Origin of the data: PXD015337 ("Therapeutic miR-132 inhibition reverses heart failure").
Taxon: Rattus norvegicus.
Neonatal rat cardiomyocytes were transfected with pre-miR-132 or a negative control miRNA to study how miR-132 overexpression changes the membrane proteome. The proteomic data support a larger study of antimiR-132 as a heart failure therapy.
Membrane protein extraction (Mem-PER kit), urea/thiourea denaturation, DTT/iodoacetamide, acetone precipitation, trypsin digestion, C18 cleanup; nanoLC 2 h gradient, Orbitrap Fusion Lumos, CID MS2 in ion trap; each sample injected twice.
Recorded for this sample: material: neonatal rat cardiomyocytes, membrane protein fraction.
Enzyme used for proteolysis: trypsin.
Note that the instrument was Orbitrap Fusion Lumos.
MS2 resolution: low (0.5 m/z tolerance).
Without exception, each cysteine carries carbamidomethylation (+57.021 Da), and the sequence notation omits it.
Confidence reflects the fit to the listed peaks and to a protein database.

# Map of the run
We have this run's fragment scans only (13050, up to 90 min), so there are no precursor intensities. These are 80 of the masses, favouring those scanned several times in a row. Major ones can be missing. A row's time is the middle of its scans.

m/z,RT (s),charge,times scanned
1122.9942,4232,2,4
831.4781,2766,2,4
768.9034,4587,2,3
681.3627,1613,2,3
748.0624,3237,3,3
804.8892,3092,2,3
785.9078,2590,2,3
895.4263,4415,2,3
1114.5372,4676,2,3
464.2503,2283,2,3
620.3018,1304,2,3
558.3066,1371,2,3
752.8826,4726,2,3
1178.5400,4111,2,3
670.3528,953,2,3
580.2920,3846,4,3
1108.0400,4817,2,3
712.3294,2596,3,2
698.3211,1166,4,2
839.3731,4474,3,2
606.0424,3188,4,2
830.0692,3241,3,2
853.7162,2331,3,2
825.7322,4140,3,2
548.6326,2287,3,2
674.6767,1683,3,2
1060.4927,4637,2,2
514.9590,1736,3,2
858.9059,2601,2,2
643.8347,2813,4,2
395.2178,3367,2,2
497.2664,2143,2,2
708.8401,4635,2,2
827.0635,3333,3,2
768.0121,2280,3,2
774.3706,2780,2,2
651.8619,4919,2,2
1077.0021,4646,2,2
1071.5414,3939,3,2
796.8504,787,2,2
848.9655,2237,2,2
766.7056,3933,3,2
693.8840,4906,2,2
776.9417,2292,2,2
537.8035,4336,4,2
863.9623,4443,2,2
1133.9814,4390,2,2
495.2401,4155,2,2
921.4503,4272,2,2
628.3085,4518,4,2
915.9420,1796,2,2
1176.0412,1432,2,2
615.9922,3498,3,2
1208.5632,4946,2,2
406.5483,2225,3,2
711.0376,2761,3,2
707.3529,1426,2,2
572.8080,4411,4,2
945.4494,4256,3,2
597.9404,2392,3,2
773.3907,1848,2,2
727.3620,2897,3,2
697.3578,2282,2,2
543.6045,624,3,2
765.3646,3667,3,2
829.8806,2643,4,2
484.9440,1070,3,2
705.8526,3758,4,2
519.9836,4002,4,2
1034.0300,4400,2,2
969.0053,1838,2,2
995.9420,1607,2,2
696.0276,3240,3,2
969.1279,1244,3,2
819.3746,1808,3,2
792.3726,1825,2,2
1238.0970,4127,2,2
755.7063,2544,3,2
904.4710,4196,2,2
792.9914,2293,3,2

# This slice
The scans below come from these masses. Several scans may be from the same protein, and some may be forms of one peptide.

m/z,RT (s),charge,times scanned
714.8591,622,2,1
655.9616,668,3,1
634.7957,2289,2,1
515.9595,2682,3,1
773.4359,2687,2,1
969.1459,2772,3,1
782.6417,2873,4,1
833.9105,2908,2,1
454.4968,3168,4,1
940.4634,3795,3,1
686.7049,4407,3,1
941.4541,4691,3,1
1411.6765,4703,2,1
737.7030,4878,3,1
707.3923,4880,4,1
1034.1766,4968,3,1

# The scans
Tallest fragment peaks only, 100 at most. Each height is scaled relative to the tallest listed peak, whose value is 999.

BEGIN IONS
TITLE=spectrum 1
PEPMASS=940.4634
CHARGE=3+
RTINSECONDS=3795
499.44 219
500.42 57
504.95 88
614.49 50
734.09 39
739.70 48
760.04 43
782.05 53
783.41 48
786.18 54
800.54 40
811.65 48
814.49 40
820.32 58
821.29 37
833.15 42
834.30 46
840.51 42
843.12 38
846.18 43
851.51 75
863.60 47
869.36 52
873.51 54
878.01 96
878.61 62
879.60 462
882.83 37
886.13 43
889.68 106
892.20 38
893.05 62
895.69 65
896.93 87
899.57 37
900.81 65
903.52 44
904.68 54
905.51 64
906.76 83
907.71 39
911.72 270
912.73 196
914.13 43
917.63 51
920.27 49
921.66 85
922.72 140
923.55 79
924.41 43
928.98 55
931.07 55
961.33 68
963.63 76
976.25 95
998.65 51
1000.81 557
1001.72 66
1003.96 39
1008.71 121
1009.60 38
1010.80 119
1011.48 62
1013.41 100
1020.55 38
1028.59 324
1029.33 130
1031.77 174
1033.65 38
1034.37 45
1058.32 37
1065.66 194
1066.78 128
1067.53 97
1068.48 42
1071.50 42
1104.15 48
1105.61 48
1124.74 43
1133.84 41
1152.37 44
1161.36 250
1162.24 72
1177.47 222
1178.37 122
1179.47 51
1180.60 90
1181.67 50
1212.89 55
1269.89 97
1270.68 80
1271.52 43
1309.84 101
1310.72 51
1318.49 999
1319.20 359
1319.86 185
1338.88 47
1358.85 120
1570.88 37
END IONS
ID: SPPNAGYLVMVSHGASADGPPSLDPVQR, 99%
Protein: Chondroitin sulfate proteoglycan 4 (Cspg4, Q00657)
What each peak is: {"y4": 499.44, "y4 13C": 500.42, "y9++": 504.95, "y5": 614.49, "y15++": 734.09, "b8": 800.54, "y7": 814.49, "y17++": 846.18, "b18++": 878.01, "y26+++": 879.60, "y18++": 895.69, "b9": 899.57, "b19++": 906.76, "y8": 911.72, "y8 13C": 912.73, "y19++": 961.33, "y9": 1008.71, "y9 13C": 1009.60, "y20++": 1010.80, "y10": 1065.66, "y10 13C": 1066.78, "b24++": 1161.36, "y23++": 1177.47, "y11": 1180.60, "y11 13C": 1181.67, "y24++": 1212.89, "y25++": 1269.89, "y26++": 1318.49, "y13": 1338.88}

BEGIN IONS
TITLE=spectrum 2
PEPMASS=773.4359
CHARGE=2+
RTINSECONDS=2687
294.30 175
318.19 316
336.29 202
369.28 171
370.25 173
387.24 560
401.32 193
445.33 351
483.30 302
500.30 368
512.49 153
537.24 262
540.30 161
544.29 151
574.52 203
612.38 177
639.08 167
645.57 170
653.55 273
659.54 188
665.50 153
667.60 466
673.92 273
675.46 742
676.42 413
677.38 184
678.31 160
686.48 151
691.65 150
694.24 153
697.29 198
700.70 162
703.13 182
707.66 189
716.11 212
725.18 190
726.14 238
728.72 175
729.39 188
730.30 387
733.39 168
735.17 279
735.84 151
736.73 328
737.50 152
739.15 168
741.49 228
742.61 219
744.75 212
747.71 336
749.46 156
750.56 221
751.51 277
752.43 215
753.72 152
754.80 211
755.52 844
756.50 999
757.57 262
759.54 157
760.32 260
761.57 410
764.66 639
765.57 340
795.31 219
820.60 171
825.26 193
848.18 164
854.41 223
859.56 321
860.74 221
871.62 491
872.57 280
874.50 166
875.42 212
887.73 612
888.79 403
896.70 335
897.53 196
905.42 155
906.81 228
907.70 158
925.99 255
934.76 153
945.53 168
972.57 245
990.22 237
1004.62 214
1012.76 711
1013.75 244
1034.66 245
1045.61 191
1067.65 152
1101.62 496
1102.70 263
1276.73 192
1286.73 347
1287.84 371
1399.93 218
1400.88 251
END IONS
ID: LRELYPSLEGQLK, 99%
Protein: UDP-glucose:glycoprotein glucosyltransferase 1 (Uggt1, Q9JLA3)
What each peak is: {"y4": 445.33, "b4": 512.49, "y5 or y10++": 574.52, "y11++": 639.08, "b5": 675.46, "b5 13C": 676.42, "b6-NH3": 755.52, "prec-H2O++": 764.66, "b7": 859.56, "b7 13C": 860.74, "y8": 871.62, "y8 13C": 872.57, "b8": 972.57, "y9": 1034.66, "b9": 1101.62, "b9 13C": 1102.70, "y11": 1276.73, "b11": 1286.73, "b12": 1399.93}

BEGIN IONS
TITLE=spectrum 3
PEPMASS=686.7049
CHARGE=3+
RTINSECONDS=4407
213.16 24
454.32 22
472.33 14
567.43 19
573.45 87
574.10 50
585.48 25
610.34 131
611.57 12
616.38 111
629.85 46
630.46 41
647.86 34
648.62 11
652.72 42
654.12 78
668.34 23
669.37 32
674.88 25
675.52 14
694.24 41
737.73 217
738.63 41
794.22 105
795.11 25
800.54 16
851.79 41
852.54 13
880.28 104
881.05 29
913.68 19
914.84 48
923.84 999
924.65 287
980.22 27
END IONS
ID: VLSGDLSQLPAGVRDFVER, 99%
Protein: Phosphoenolpyruvate carboxykinase [GTP], mitochondrial (Pck2, F1LQJ7)
What each peak is: {"b2": 213.16, "b5-H2O": 454.32, "b5": 472.33, "y10++": 573.45, "b6": 585.48, "b13-H2O++ or y17-H2O+++": 610.34, "y17+++": 616.38, "y11++": 629.85, "y12++": 694.24, "y13++": 737.73, "y14++": 794.22, "y15++": 851.79, "y16++": 880.28, "y17++": 923.84, "y18++": 980.22}

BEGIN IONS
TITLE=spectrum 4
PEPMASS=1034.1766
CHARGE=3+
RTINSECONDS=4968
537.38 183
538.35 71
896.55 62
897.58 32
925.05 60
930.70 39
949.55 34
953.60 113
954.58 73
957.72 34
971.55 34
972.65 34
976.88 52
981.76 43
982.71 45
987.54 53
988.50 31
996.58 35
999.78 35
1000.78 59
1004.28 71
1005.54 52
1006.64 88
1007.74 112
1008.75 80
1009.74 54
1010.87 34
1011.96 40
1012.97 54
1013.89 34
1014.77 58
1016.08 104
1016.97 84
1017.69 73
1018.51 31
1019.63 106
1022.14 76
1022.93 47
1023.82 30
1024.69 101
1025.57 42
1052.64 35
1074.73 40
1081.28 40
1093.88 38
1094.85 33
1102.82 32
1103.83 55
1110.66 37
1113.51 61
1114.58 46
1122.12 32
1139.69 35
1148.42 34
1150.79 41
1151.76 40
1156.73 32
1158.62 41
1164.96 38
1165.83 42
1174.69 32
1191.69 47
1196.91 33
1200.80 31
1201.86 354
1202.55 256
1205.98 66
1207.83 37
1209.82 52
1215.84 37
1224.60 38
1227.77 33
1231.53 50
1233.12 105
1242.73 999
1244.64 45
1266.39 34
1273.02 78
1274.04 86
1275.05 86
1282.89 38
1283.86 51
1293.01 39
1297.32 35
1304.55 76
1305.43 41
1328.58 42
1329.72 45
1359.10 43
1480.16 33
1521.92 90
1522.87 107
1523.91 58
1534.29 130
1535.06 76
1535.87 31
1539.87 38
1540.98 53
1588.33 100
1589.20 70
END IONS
ID: MVKEETAEALAAGVDIGEFSVGGMDVSLFK, 90%
Protein: UDP-glucose:glycoprotein glucosyltransferase 1 (Uggt1, Q9JLA3)
What each peak is: {"y8": 896.55, "y8 13C": 897.58, "y9": 953.60, "y9 13C": 954.58, "b20-H2O++": 1016.08, "y10": 1052.64, "y11": 1139.69, "y25++": 1242.73, "b12": 1244.64}

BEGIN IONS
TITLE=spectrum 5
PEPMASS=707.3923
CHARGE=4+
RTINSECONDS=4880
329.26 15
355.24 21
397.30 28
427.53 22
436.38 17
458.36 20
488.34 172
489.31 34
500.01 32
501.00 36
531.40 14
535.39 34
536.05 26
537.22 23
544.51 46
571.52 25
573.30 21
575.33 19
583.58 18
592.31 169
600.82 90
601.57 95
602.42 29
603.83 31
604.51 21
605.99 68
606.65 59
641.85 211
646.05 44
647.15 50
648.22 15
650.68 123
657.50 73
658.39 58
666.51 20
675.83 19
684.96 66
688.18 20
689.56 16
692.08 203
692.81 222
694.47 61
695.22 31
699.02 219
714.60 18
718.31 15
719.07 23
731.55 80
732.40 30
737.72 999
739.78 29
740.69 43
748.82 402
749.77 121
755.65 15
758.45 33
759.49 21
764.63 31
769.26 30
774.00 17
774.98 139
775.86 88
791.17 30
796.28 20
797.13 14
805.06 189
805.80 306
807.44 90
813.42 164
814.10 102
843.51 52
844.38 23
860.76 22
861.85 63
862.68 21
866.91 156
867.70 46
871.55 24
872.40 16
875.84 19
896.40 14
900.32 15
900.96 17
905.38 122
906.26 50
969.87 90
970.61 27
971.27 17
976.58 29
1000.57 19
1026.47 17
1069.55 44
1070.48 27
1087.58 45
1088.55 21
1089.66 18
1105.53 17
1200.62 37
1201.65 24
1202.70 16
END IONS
ID: QTCDLGTLESLLLTAPDRPKPLLFK, 99%
Protein: UDP-glucose:glycoprotein glucosyltransferase 1 (Uggt1, Q9JLA3)
What each peak is: {"y11++": 641.85, "y12++": 692.08, "b20+++": 737.72, "y13++": 748.82, "y21+++": 774.98, "y14++": 805.06, "y22+++": 813.42, "y23+++": 866.91, "y16++": 905.38, "y17++": 969.87, "b11-H2O": 1200.62, "b11-H2O 13C": 1201.65}

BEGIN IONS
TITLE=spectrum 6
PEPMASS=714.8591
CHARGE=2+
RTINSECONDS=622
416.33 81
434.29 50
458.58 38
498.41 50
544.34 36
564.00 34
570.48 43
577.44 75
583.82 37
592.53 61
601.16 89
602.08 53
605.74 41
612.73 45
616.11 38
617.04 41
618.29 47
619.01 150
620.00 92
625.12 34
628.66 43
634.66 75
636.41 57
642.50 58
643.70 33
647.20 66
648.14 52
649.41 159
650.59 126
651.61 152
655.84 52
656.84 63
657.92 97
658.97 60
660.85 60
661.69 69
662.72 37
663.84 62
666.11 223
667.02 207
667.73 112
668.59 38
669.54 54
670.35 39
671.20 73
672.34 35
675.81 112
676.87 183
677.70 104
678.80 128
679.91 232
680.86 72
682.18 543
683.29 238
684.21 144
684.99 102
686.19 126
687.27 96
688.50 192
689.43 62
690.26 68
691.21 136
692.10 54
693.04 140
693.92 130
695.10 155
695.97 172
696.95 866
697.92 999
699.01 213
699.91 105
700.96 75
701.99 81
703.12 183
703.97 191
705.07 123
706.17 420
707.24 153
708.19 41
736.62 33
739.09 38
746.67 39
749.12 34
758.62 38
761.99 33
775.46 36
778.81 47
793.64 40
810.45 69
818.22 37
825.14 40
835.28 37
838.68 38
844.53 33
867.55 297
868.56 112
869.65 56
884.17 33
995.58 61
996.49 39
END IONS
ID: AGFGTKGSSSSVTSR, 99%
Protein: Desmin (Des, P48675)
What each peak is: {"b7-H2O": 601.16}

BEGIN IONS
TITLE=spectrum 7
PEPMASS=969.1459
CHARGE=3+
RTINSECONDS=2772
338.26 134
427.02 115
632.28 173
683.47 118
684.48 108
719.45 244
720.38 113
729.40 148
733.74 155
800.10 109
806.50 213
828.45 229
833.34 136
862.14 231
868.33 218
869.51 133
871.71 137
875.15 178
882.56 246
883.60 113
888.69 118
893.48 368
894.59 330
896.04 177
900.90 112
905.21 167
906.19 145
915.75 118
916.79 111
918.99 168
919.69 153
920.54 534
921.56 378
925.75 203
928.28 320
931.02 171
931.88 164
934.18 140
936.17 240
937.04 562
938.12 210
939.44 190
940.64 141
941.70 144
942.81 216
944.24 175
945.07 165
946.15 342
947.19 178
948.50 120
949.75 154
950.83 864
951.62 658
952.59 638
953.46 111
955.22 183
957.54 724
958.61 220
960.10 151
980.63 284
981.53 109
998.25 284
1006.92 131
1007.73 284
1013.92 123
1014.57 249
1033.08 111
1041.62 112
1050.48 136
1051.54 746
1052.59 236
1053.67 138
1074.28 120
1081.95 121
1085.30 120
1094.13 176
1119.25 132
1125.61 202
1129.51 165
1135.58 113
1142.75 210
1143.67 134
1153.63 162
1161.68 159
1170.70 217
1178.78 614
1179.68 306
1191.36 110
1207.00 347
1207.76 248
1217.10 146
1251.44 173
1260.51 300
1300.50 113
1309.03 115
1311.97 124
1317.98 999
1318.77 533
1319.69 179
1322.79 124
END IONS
ID: KLTVCPESVQPLSSQSLSASSSTGSDPR, 99%
Protein: Chondroitin sulfate proteoglycan 4 (Cspg4, Q00657)
What each peak is: {"y6": 632.28, "y7": 719.45, "y7 13C": 720.38, "y8": 806.50, "b7": 828.45, "b16++": 871.71, "y18++": 882.56, "y9": 893.48, "b17++": 928.28, "b9": 1014.57, "y11": 1051.54, "y11 13C": 1052.59, "b21++": 1094.13, "b10-NH3": 1125.61, "b10": 1142.75, "b10 13C": 1143.67, "b25++": 1260.51, "b26++": 1317.98}

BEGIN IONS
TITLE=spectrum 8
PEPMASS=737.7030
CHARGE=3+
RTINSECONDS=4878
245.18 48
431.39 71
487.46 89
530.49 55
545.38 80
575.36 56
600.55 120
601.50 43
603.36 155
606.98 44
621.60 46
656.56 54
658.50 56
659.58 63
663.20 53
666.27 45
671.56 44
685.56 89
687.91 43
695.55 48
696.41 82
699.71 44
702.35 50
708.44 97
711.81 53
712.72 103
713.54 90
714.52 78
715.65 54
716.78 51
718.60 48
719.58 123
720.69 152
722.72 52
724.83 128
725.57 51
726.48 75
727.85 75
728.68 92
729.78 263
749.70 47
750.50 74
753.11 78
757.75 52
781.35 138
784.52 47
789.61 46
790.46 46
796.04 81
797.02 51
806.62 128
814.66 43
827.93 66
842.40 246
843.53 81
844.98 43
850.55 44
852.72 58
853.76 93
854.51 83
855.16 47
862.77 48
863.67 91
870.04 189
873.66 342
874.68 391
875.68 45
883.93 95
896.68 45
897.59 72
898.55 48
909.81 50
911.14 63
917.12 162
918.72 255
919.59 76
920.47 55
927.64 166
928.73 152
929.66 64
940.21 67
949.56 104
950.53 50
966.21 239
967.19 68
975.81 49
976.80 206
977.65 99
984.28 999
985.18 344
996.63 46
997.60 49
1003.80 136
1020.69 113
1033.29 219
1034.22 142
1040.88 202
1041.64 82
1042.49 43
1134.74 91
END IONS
ID: MLMEEDAEKYEELLQVIK, 99%
Protein: NADPH-dependent 3-demethoxyubiquinone 3-hydroxylase, mitochondrial (Coq7, Q63619)
What each peak is: {"b2": 245.18, "y4": 487.46, "y5": 600.55, "y5 13C": 601.50, "b11++": 685.56, "y11++ or y6-NH3": 696.41, "y13++": 789.61, "b13++": 806.62, "y7": 842.40, "y7 13C": 843.53, "y15++": 918.72, "b8": 949.56, "b8 13C": 950.53, "b16++": 976.80, "y16++": 984.28, "b17++": 1033.29, "y17++": 1040.88, "y9": 1134.74}

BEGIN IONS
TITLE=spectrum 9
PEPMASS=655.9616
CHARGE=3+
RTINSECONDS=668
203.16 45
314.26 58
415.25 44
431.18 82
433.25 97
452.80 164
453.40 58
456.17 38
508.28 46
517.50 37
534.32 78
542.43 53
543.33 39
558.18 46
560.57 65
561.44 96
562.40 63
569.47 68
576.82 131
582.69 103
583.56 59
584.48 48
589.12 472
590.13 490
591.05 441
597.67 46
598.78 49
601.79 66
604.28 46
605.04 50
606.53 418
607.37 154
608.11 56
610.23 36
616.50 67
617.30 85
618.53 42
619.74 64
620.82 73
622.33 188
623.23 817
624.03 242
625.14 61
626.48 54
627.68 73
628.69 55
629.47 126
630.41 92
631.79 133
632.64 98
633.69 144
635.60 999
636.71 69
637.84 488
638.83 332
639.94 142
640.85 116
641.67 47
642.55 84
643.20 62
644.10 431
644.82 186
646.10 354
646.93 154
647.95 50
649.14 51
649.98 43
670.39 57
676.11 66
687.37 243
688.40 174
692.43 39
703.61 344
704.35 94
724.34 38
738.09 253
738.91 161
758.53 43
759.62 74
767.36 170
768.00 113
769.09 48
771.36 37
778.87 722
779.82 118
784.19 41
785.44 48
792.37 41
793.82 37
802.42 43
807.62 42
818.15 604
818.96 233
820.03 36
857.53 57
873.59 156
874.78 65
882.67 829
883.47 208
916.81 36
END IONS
ID: TTETQDLGSEPHPTHCR, 99%
Protein: Sphingomyelin phosphodiesterase 2 (Smpd2, Q9ET64)
What each peak is: {"b2": 203.16, "y11+++": 431.18, "b4": 433.25, "y7++": 452.80, "y10++": 589.12, "y11++": 646.10, "y5": 670.39, "y12++": 703.61, "y13++": 767.36, "y14++": 818.15, "y15++": 882.67}

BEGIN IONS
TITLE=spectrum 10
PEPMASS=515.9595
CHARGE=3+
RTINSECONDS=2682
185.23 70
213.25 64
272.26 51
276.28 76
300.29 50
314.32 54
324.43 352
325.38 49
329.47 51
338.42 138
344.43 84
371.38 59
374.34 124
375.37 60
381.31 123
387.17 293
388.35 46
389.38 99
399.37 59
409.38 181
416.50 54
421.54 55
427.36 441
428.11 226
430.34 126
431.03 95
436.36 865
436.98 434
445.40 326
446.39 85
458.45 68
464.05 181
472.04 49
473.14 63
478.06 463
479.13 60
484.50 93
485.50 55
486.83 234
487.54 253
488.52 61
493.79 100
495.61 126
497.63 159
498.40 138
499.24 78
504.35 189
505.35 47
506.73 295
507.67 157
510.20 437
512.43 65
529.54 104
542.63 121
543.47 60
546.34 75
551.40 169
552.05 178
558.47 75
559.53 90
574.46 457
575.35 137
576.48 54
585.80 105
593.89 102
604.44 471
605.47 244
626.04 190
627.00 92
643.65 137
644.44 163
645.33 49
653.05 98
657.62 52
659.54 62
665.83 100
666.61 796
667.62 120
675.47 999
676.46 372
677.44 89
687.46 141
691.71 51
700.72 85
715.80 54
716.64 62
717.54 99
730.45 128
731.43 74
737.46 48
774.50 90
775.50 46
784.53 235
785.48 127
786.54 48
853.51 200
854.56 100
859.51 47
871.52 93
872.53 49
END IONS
The same neutral mass as scan 2, at another charge and at about the same time. Recurring here: that scan's b4, b5, b7, y4 and y8.
ID: LRELYPSLEGQLK, 99%
Protein: UDP-glucose:glycoprotein glucosyltransferase 1 (Uggt1, Q9JLA3)
What each peak is: {"b5++": 338.42, "y6++": 344.43, "b3-H2O": 381.31, "b3": 399.37, "y4-H2O or y8-H2O++": 427.36, "b7++": 430.34, "y8++": 436.36, "y4": 445.40, "y4 13C": 446.39, "b8-H2O++": 478.06, "b8++": 486.83, "prec-H2O+++": 510.20, "b4": 512.43, "b9++": 551.40, "y5": 574.46, "y5 13C": 575.35, "b5": 675.47, "b5 13C": 676.46, "y6": 687.46, "b12++": 700.72, "y7": 774.50, "y7 13C": 775.50, "b7": 859.51, "y8": 871.52, "y8 13C": 872.53}

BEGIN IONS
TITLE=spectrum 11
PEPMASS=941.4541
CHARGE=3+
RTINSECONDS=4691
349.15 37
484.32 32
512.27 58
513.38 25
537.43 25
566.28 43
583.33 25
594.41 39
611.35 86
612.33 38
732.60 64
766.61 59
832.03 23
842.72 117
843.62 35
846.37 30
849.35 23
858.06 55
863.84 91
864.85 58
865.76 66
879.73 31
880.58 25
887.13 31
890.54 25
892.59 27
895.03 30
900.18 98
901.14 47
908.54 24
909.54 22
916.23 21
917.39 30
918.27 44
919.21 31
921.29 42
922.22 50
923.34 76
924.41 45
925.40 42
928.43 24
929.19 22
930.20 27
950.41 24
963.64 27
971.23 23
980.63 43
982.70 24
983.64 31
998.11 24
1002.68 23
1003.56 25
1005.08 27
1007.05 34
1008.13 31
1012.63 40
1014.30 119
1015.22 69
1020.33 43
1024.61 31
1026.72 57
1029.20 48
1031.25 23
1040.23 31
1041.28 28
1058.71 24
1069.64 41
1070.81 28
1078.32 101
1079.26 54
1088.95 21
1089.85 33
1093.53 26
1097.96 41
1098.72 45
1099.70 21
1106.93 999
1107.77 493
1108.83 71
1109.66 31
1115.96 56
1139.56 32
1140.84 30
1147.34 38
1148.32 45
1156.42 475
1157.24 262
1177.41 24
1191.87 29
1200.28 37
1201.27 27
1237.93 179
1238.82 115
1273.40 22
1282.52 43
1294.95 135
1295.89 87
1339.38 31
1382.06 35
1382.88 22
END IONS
ID: AYNYVGQEVDGYHAFQTLTQIYNK, 99%
Protein: UDP-glucose:glycoprotein glucosyltransferase 1 (Uggt1, Q9JLA3)
What each peak is: {"b4": 512.27, "b4 13C": 513.38, "y4": 537.43, "b5": 611.35, "b5 13C": 612.33, "y6": 766.61, "y14++": 842.72, "y22+++": 863.84, "y7": 879.73, "y15++": 900.18, "y8": 980.63, "y17++": 1014.30, "b9": 1024.61, "y18++": 1078.32, "y19++": 1106.93, "b10": 1139.56, "y20++": 1156.42, "y21++": 1237.93, "y22++": 1294.95}

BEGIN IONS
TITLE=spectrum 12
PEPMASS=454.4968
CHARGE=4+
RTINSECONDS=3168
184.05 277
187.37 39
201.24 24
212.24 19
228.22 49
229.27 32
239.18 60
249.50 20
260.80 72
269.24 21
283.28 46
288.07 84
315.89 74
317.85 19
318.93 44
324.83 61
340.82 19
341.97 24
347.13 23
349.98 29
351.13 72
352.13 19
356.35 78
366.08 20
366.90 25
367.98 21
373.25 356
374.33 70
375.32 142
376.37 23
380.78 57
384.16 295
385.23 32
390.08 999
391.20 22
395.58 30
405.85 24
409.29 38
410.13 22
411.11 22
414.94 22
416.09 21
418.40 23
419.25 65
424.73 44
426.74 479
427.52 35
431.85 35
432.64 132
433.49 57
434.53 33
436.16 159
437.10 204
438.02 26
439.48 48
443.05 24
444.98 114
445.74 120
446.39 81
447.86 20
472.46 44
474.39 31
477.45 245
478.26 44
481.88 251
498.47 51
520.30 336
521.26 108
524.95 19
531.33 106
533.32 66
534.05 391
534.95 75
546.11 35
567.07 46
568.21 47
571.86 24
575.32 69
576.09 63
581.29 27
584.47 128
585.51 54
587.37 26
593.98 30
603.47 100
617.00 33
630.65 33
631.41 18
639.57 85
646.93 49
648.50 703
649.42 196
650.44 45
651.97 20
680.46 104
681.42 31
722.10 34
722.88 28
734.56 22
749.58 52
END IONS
ID: GRHDVLFQITQFPTR, 95%
Protein: Chondroitin sulfate proteoglycan 4 (Cspg4, Q00657)
What each peak is: {"b3": 351.13, "b3 13C": 352.13, "y3": 373.25, "y3 13C": 374.33, "y6++": 375.32, "b10+++": 390.08, "b11+++": 432.64, "b8++": 477.45, "b12+++": 481.88, "y4": 520.30, "y4 13C": 521.26, "b9++": 534.05, "b10++": 584.47, "b11-H2O++": 639.57, "y5 or b11++": 648.50}

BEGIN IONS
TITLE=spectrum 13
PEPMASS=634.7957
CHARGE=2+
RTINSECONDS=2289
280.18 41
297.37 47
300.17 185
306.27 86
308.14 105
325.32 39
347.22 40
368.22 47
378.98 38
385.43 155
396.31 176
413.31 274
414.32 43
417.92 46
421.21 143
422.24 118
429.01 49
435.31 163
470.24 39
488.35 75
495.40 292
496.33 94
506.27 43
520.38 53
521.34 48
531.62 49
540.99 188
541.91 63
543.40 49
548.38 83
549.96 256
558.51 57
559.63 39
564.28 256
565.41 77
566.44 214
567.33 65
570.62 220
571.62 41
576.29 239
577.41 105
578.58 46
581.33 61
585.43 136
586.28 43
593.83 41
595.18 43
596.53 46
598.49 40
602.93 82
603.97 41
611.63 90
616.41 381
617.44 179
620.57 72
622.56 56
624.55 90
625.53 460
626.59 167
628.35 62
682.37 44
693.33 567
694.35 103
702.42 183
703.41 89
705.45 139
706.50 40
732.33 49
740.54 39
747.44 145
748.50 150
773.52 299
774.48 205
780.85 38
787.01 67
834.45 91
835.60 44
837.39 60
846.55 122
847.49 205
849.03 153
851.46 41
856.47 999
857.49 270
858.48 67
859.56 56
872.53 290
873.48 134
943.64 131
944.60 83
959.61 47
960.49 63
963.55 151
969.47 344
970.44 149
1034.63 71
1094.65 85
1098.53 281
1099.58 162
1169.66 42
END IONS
ID: VAELYEEEMR, 99%
Protein: Desmin (Des, P48675)
What each peak is: {"b3": 300.17, "y2": 306.27, "y5++": 347.22, "b4": 413.31, "b4 13C": 414.32, "y3": 435.31, "a5": 548.38, "y8++": 549.96, "y4": 564.28, "y4 13C": 565.41, "b5": 576.29, "b5 13C": 577.41, "y9++": 585.43, "prec-H2O++": 625.53, "y5": 693.33, "y5 13C": 694.35, "b6": 705.45, "b6 13C": 706.50, "b7": 834.45, "b7 13C": 835.60, "y6": 856.47, "y6 13C": 857.49, "b8": 963.55, "y7": 969.47, "y7 13C": 970.44, "b9": 1094.65, "y8": 1098.53, "y8 13C": 1099.58, "y9": 1169.66}

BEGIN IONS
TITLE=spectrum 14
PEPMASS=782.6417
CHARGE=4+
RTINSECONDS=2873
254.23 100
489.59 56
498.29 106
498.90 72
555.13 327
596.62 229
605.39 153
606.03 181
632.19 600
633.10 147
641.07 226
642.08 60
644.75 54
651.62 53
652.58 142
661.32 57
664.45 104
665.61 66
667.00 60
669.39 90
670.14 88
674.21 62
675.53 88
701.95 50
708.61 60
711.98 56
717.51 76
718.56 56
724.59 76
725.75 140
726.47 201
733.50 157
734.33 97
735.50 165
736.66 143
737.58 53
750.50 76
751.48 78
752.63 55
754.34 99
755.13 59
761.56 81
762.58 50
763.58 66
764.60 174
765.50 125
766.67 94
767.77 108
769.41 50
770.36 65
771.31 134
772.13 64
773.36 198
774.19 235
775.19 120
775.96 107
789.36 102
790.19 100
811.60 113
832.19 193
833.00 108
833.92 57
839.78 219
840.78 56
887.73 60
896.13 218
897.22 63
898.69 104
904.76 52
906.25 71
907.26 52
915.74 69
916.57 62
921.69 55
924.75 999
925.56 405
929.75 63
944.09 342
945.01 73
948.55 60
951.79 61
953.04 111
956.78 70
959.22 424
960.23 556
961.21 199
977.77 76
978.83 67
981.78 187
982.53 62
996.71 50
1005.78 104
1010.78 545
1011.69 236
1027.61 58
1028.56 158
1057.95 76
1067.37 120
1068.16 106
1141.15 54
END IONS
ID: RPHFLQSELTAGQLVYAHGGGGTQQDGFR, 99%
Protein: Chondroitin sulfate proteoglycan 4 (Cspg4, Q00657)
What each peak is: {"b2": 254.23, "b8++": 498.29, "y16+++ or b9++": 555.13, "b10++ or y5-NH3": 605.39, "b11++": 641.07, "b12++": 669.39, "y14++": 725.75, "y6": 750.50, "y16++": 832.19, "b15++": 839.78, "y17++": 896.13, "y18++": 924.75, "y19++": 960.23, "y20++": 1010.78, "y21++": 1067.37}

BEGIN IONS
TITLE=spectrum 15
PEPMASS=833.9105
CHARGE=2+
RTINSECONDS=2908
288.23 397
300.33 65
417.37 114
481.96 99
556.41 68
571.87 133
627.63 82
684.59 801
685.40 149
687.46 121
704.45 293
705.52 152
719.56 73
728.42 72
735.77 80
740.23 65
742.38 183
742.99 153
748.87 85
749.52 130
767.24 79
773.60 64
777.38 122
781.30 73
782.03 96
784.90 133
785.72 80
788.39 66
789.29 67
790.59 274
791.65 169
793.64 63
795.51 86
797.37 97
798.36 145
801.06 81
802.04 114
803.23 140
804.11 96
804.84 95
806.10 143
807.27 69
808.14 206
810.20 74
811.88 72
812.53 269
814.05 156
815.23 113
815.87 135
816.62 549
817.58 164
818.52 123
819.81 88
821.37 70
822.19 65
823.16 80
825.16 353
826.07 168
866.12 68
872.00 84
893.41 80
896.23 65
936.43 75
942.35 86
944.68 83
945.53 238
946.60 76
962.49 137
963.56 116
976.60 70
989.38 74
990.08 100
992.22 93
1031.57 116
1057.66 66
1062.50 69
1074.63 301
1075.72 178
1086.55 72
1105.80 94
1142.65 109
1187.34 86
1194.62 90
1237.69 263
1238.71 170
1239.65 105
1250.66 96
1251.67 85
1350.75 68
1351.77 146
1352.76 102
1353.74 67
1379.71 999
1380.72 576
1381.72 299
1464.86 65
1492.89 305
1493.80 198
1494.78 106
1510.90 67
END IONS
Compared with scan 13, the neutral mass is about 398.23 Da heavier. The peaks in common include scan 13's b3. Shifted by that mass: scan 13's b9 to 1492.89 (b12 here), y2 to 704.45 (y5 here), y4 to 962.49 (y7 here).
ID: VAELYEEEMRELR, 99%
Protein: Desmin (Des, P48675)
What each peak is: {"y2": 288.23, "b3": 300.33, "y3": 417.37, "y7++": 481.96, "y4-NH3": 556.41, "y10++": 684.59, "y5-NH3 or b6-H2O": 687.46, "y5": 704.45, "prec-H2O++": 825.16, "b8-H2O or y7-NH3": 945.53, "y7": 962.49, "b10": 1250.66, "b10 13C": 1251.67, "y10-NH3": 1350.75, "b11": 1379.71, "b11 13C": 1380.72, "a12": 1464.86, "b12": 1492.89, "b12 13C": 1493.80}

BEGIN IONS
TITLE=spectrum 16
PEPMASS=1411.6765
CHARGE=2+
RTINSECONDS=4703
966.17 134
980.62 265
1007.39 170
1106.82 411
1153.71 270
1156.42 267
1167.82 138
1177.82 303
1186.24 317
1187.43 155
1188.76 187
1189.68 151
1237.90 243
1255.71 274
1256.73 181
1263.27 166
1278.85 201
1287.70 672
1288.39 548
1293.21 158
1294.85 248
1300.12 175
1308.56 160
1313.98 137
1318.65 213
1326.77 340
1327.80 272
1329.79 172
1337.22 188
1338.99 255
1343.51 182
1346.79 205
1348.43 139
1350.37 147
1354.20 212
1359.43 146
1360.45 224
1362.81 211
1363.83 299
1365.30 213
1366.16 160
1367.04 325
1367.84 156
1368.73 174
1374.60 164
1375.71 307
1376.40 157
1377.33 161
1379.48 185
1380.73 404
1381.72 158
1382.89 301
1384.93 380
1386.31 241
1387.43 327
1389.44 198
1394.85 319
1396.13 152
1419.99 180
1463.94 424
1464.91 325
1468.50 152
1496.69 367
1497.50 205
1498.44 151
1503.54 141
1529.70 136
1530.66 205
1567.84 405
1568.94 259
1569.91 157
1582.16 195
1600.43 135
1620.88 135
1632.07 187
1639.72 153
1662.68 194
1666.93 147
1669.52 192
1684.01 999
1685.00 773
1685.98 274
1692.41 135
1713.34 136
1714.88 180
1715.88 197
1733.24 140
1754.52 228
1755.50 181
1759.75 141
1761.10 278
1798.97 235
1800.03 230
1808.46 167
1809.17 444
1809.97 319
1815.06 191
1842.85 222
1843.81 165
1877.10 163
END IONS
ID: AYNYVGQEVDGYHAFQTLTQIYNK, 99%
Protein: UDP-glucose:glycoprotein glucosyltransferase 1 (Uggt1, Q9JLA3)
What each peak is: {"y8": 980.62, "y19++": 1106.82, "y10": 1255.71, "y10 13C": 1256.73, "y11": 1326.77, "y11 13C": 1327.80, "y12": 1463.94, "y12 13C": 1464.91, "b13": 1496.69, "b13 13C": 1497.50, "b14": 1567.84, "b14 13C": 1568.94, "y14": 1684.01, "y14 13C": 1685.00, "b15": 1714.88, "b15 13C": 1715.88, "y15": 1798.97, "y15 13C": 1800.03, "b16": 1842.85, "b16 13C": 1843.81}

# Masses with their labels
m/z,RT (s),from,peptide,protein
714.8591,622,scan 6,AGFGTKGSSSSVTSR,Des
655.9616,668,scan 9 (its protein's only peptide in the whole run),TTETQDLGSEPHPTHCR,Smpd2 (rests on one peptide)
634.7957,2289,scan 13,VAELYEEEMR,Des
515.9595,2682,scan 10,LRELYPSLEGQLK,Uggt1
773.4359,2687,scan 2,LRELYPSLEGQLK,Uggt1
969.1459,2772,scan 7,KLTVCPESVQPLSSQSLSASSSTGSDPR,Cspg4
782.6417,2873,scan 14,RPHFLQSELTAGQLVYAHGGGGTQQDGFR,Cspg4
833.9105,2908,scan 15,VAELYEEEMRELR,Des
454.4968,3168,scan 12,GRHDVLFQITQFPTR,Cspg4
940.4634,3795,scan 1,SPPNAGYLVMVSHGASADGPPSLDPVQR,Cspg4
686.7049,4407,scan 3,VLSGDLSQLPAGVRDFVER,Pck2
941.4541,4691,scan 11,AYNYVGQEVDGYHAFQTLTQIYNK,Uggt1
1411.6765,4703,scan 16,AYNYVGQEVDGYHAFQTLTQIYNK,Uggt1
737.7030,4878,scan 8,MLMEEDAEKYEELLQVIK,Coq7
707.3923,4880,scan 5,QTCDLGTLESLLLTAPDRPKPLLFK,Uggt1
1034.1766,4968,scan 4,MVKEETAEALAAGVDIGEFSVGGMDVSLFK,Uggt1

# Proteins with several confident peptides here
- Scans 1, 7, 12 and 14: 4 peptides of Chondroitin sulfate proteoglycan 4 (Cspg4, Q00657). These scans cover residues 1284-1311, 1593-1620, 1747-1761 and 1775-1803 of its 2326 residues.
- Scans 2, 4, 5, 10, 11 and 16: 4 peptides of UDP-glucose:glycoprotein glucosyltransferase 1 (Uggt1, Q9JLA3). These scans cover residues 157-181, 290-302, 554-577 and 833-862 of its 1551 residues.
- Scans 6, 13 and 15: 3 peptides of Desmin (Des, P48675). These scans cover residues 38-52 and 150-162 of its 469 residues.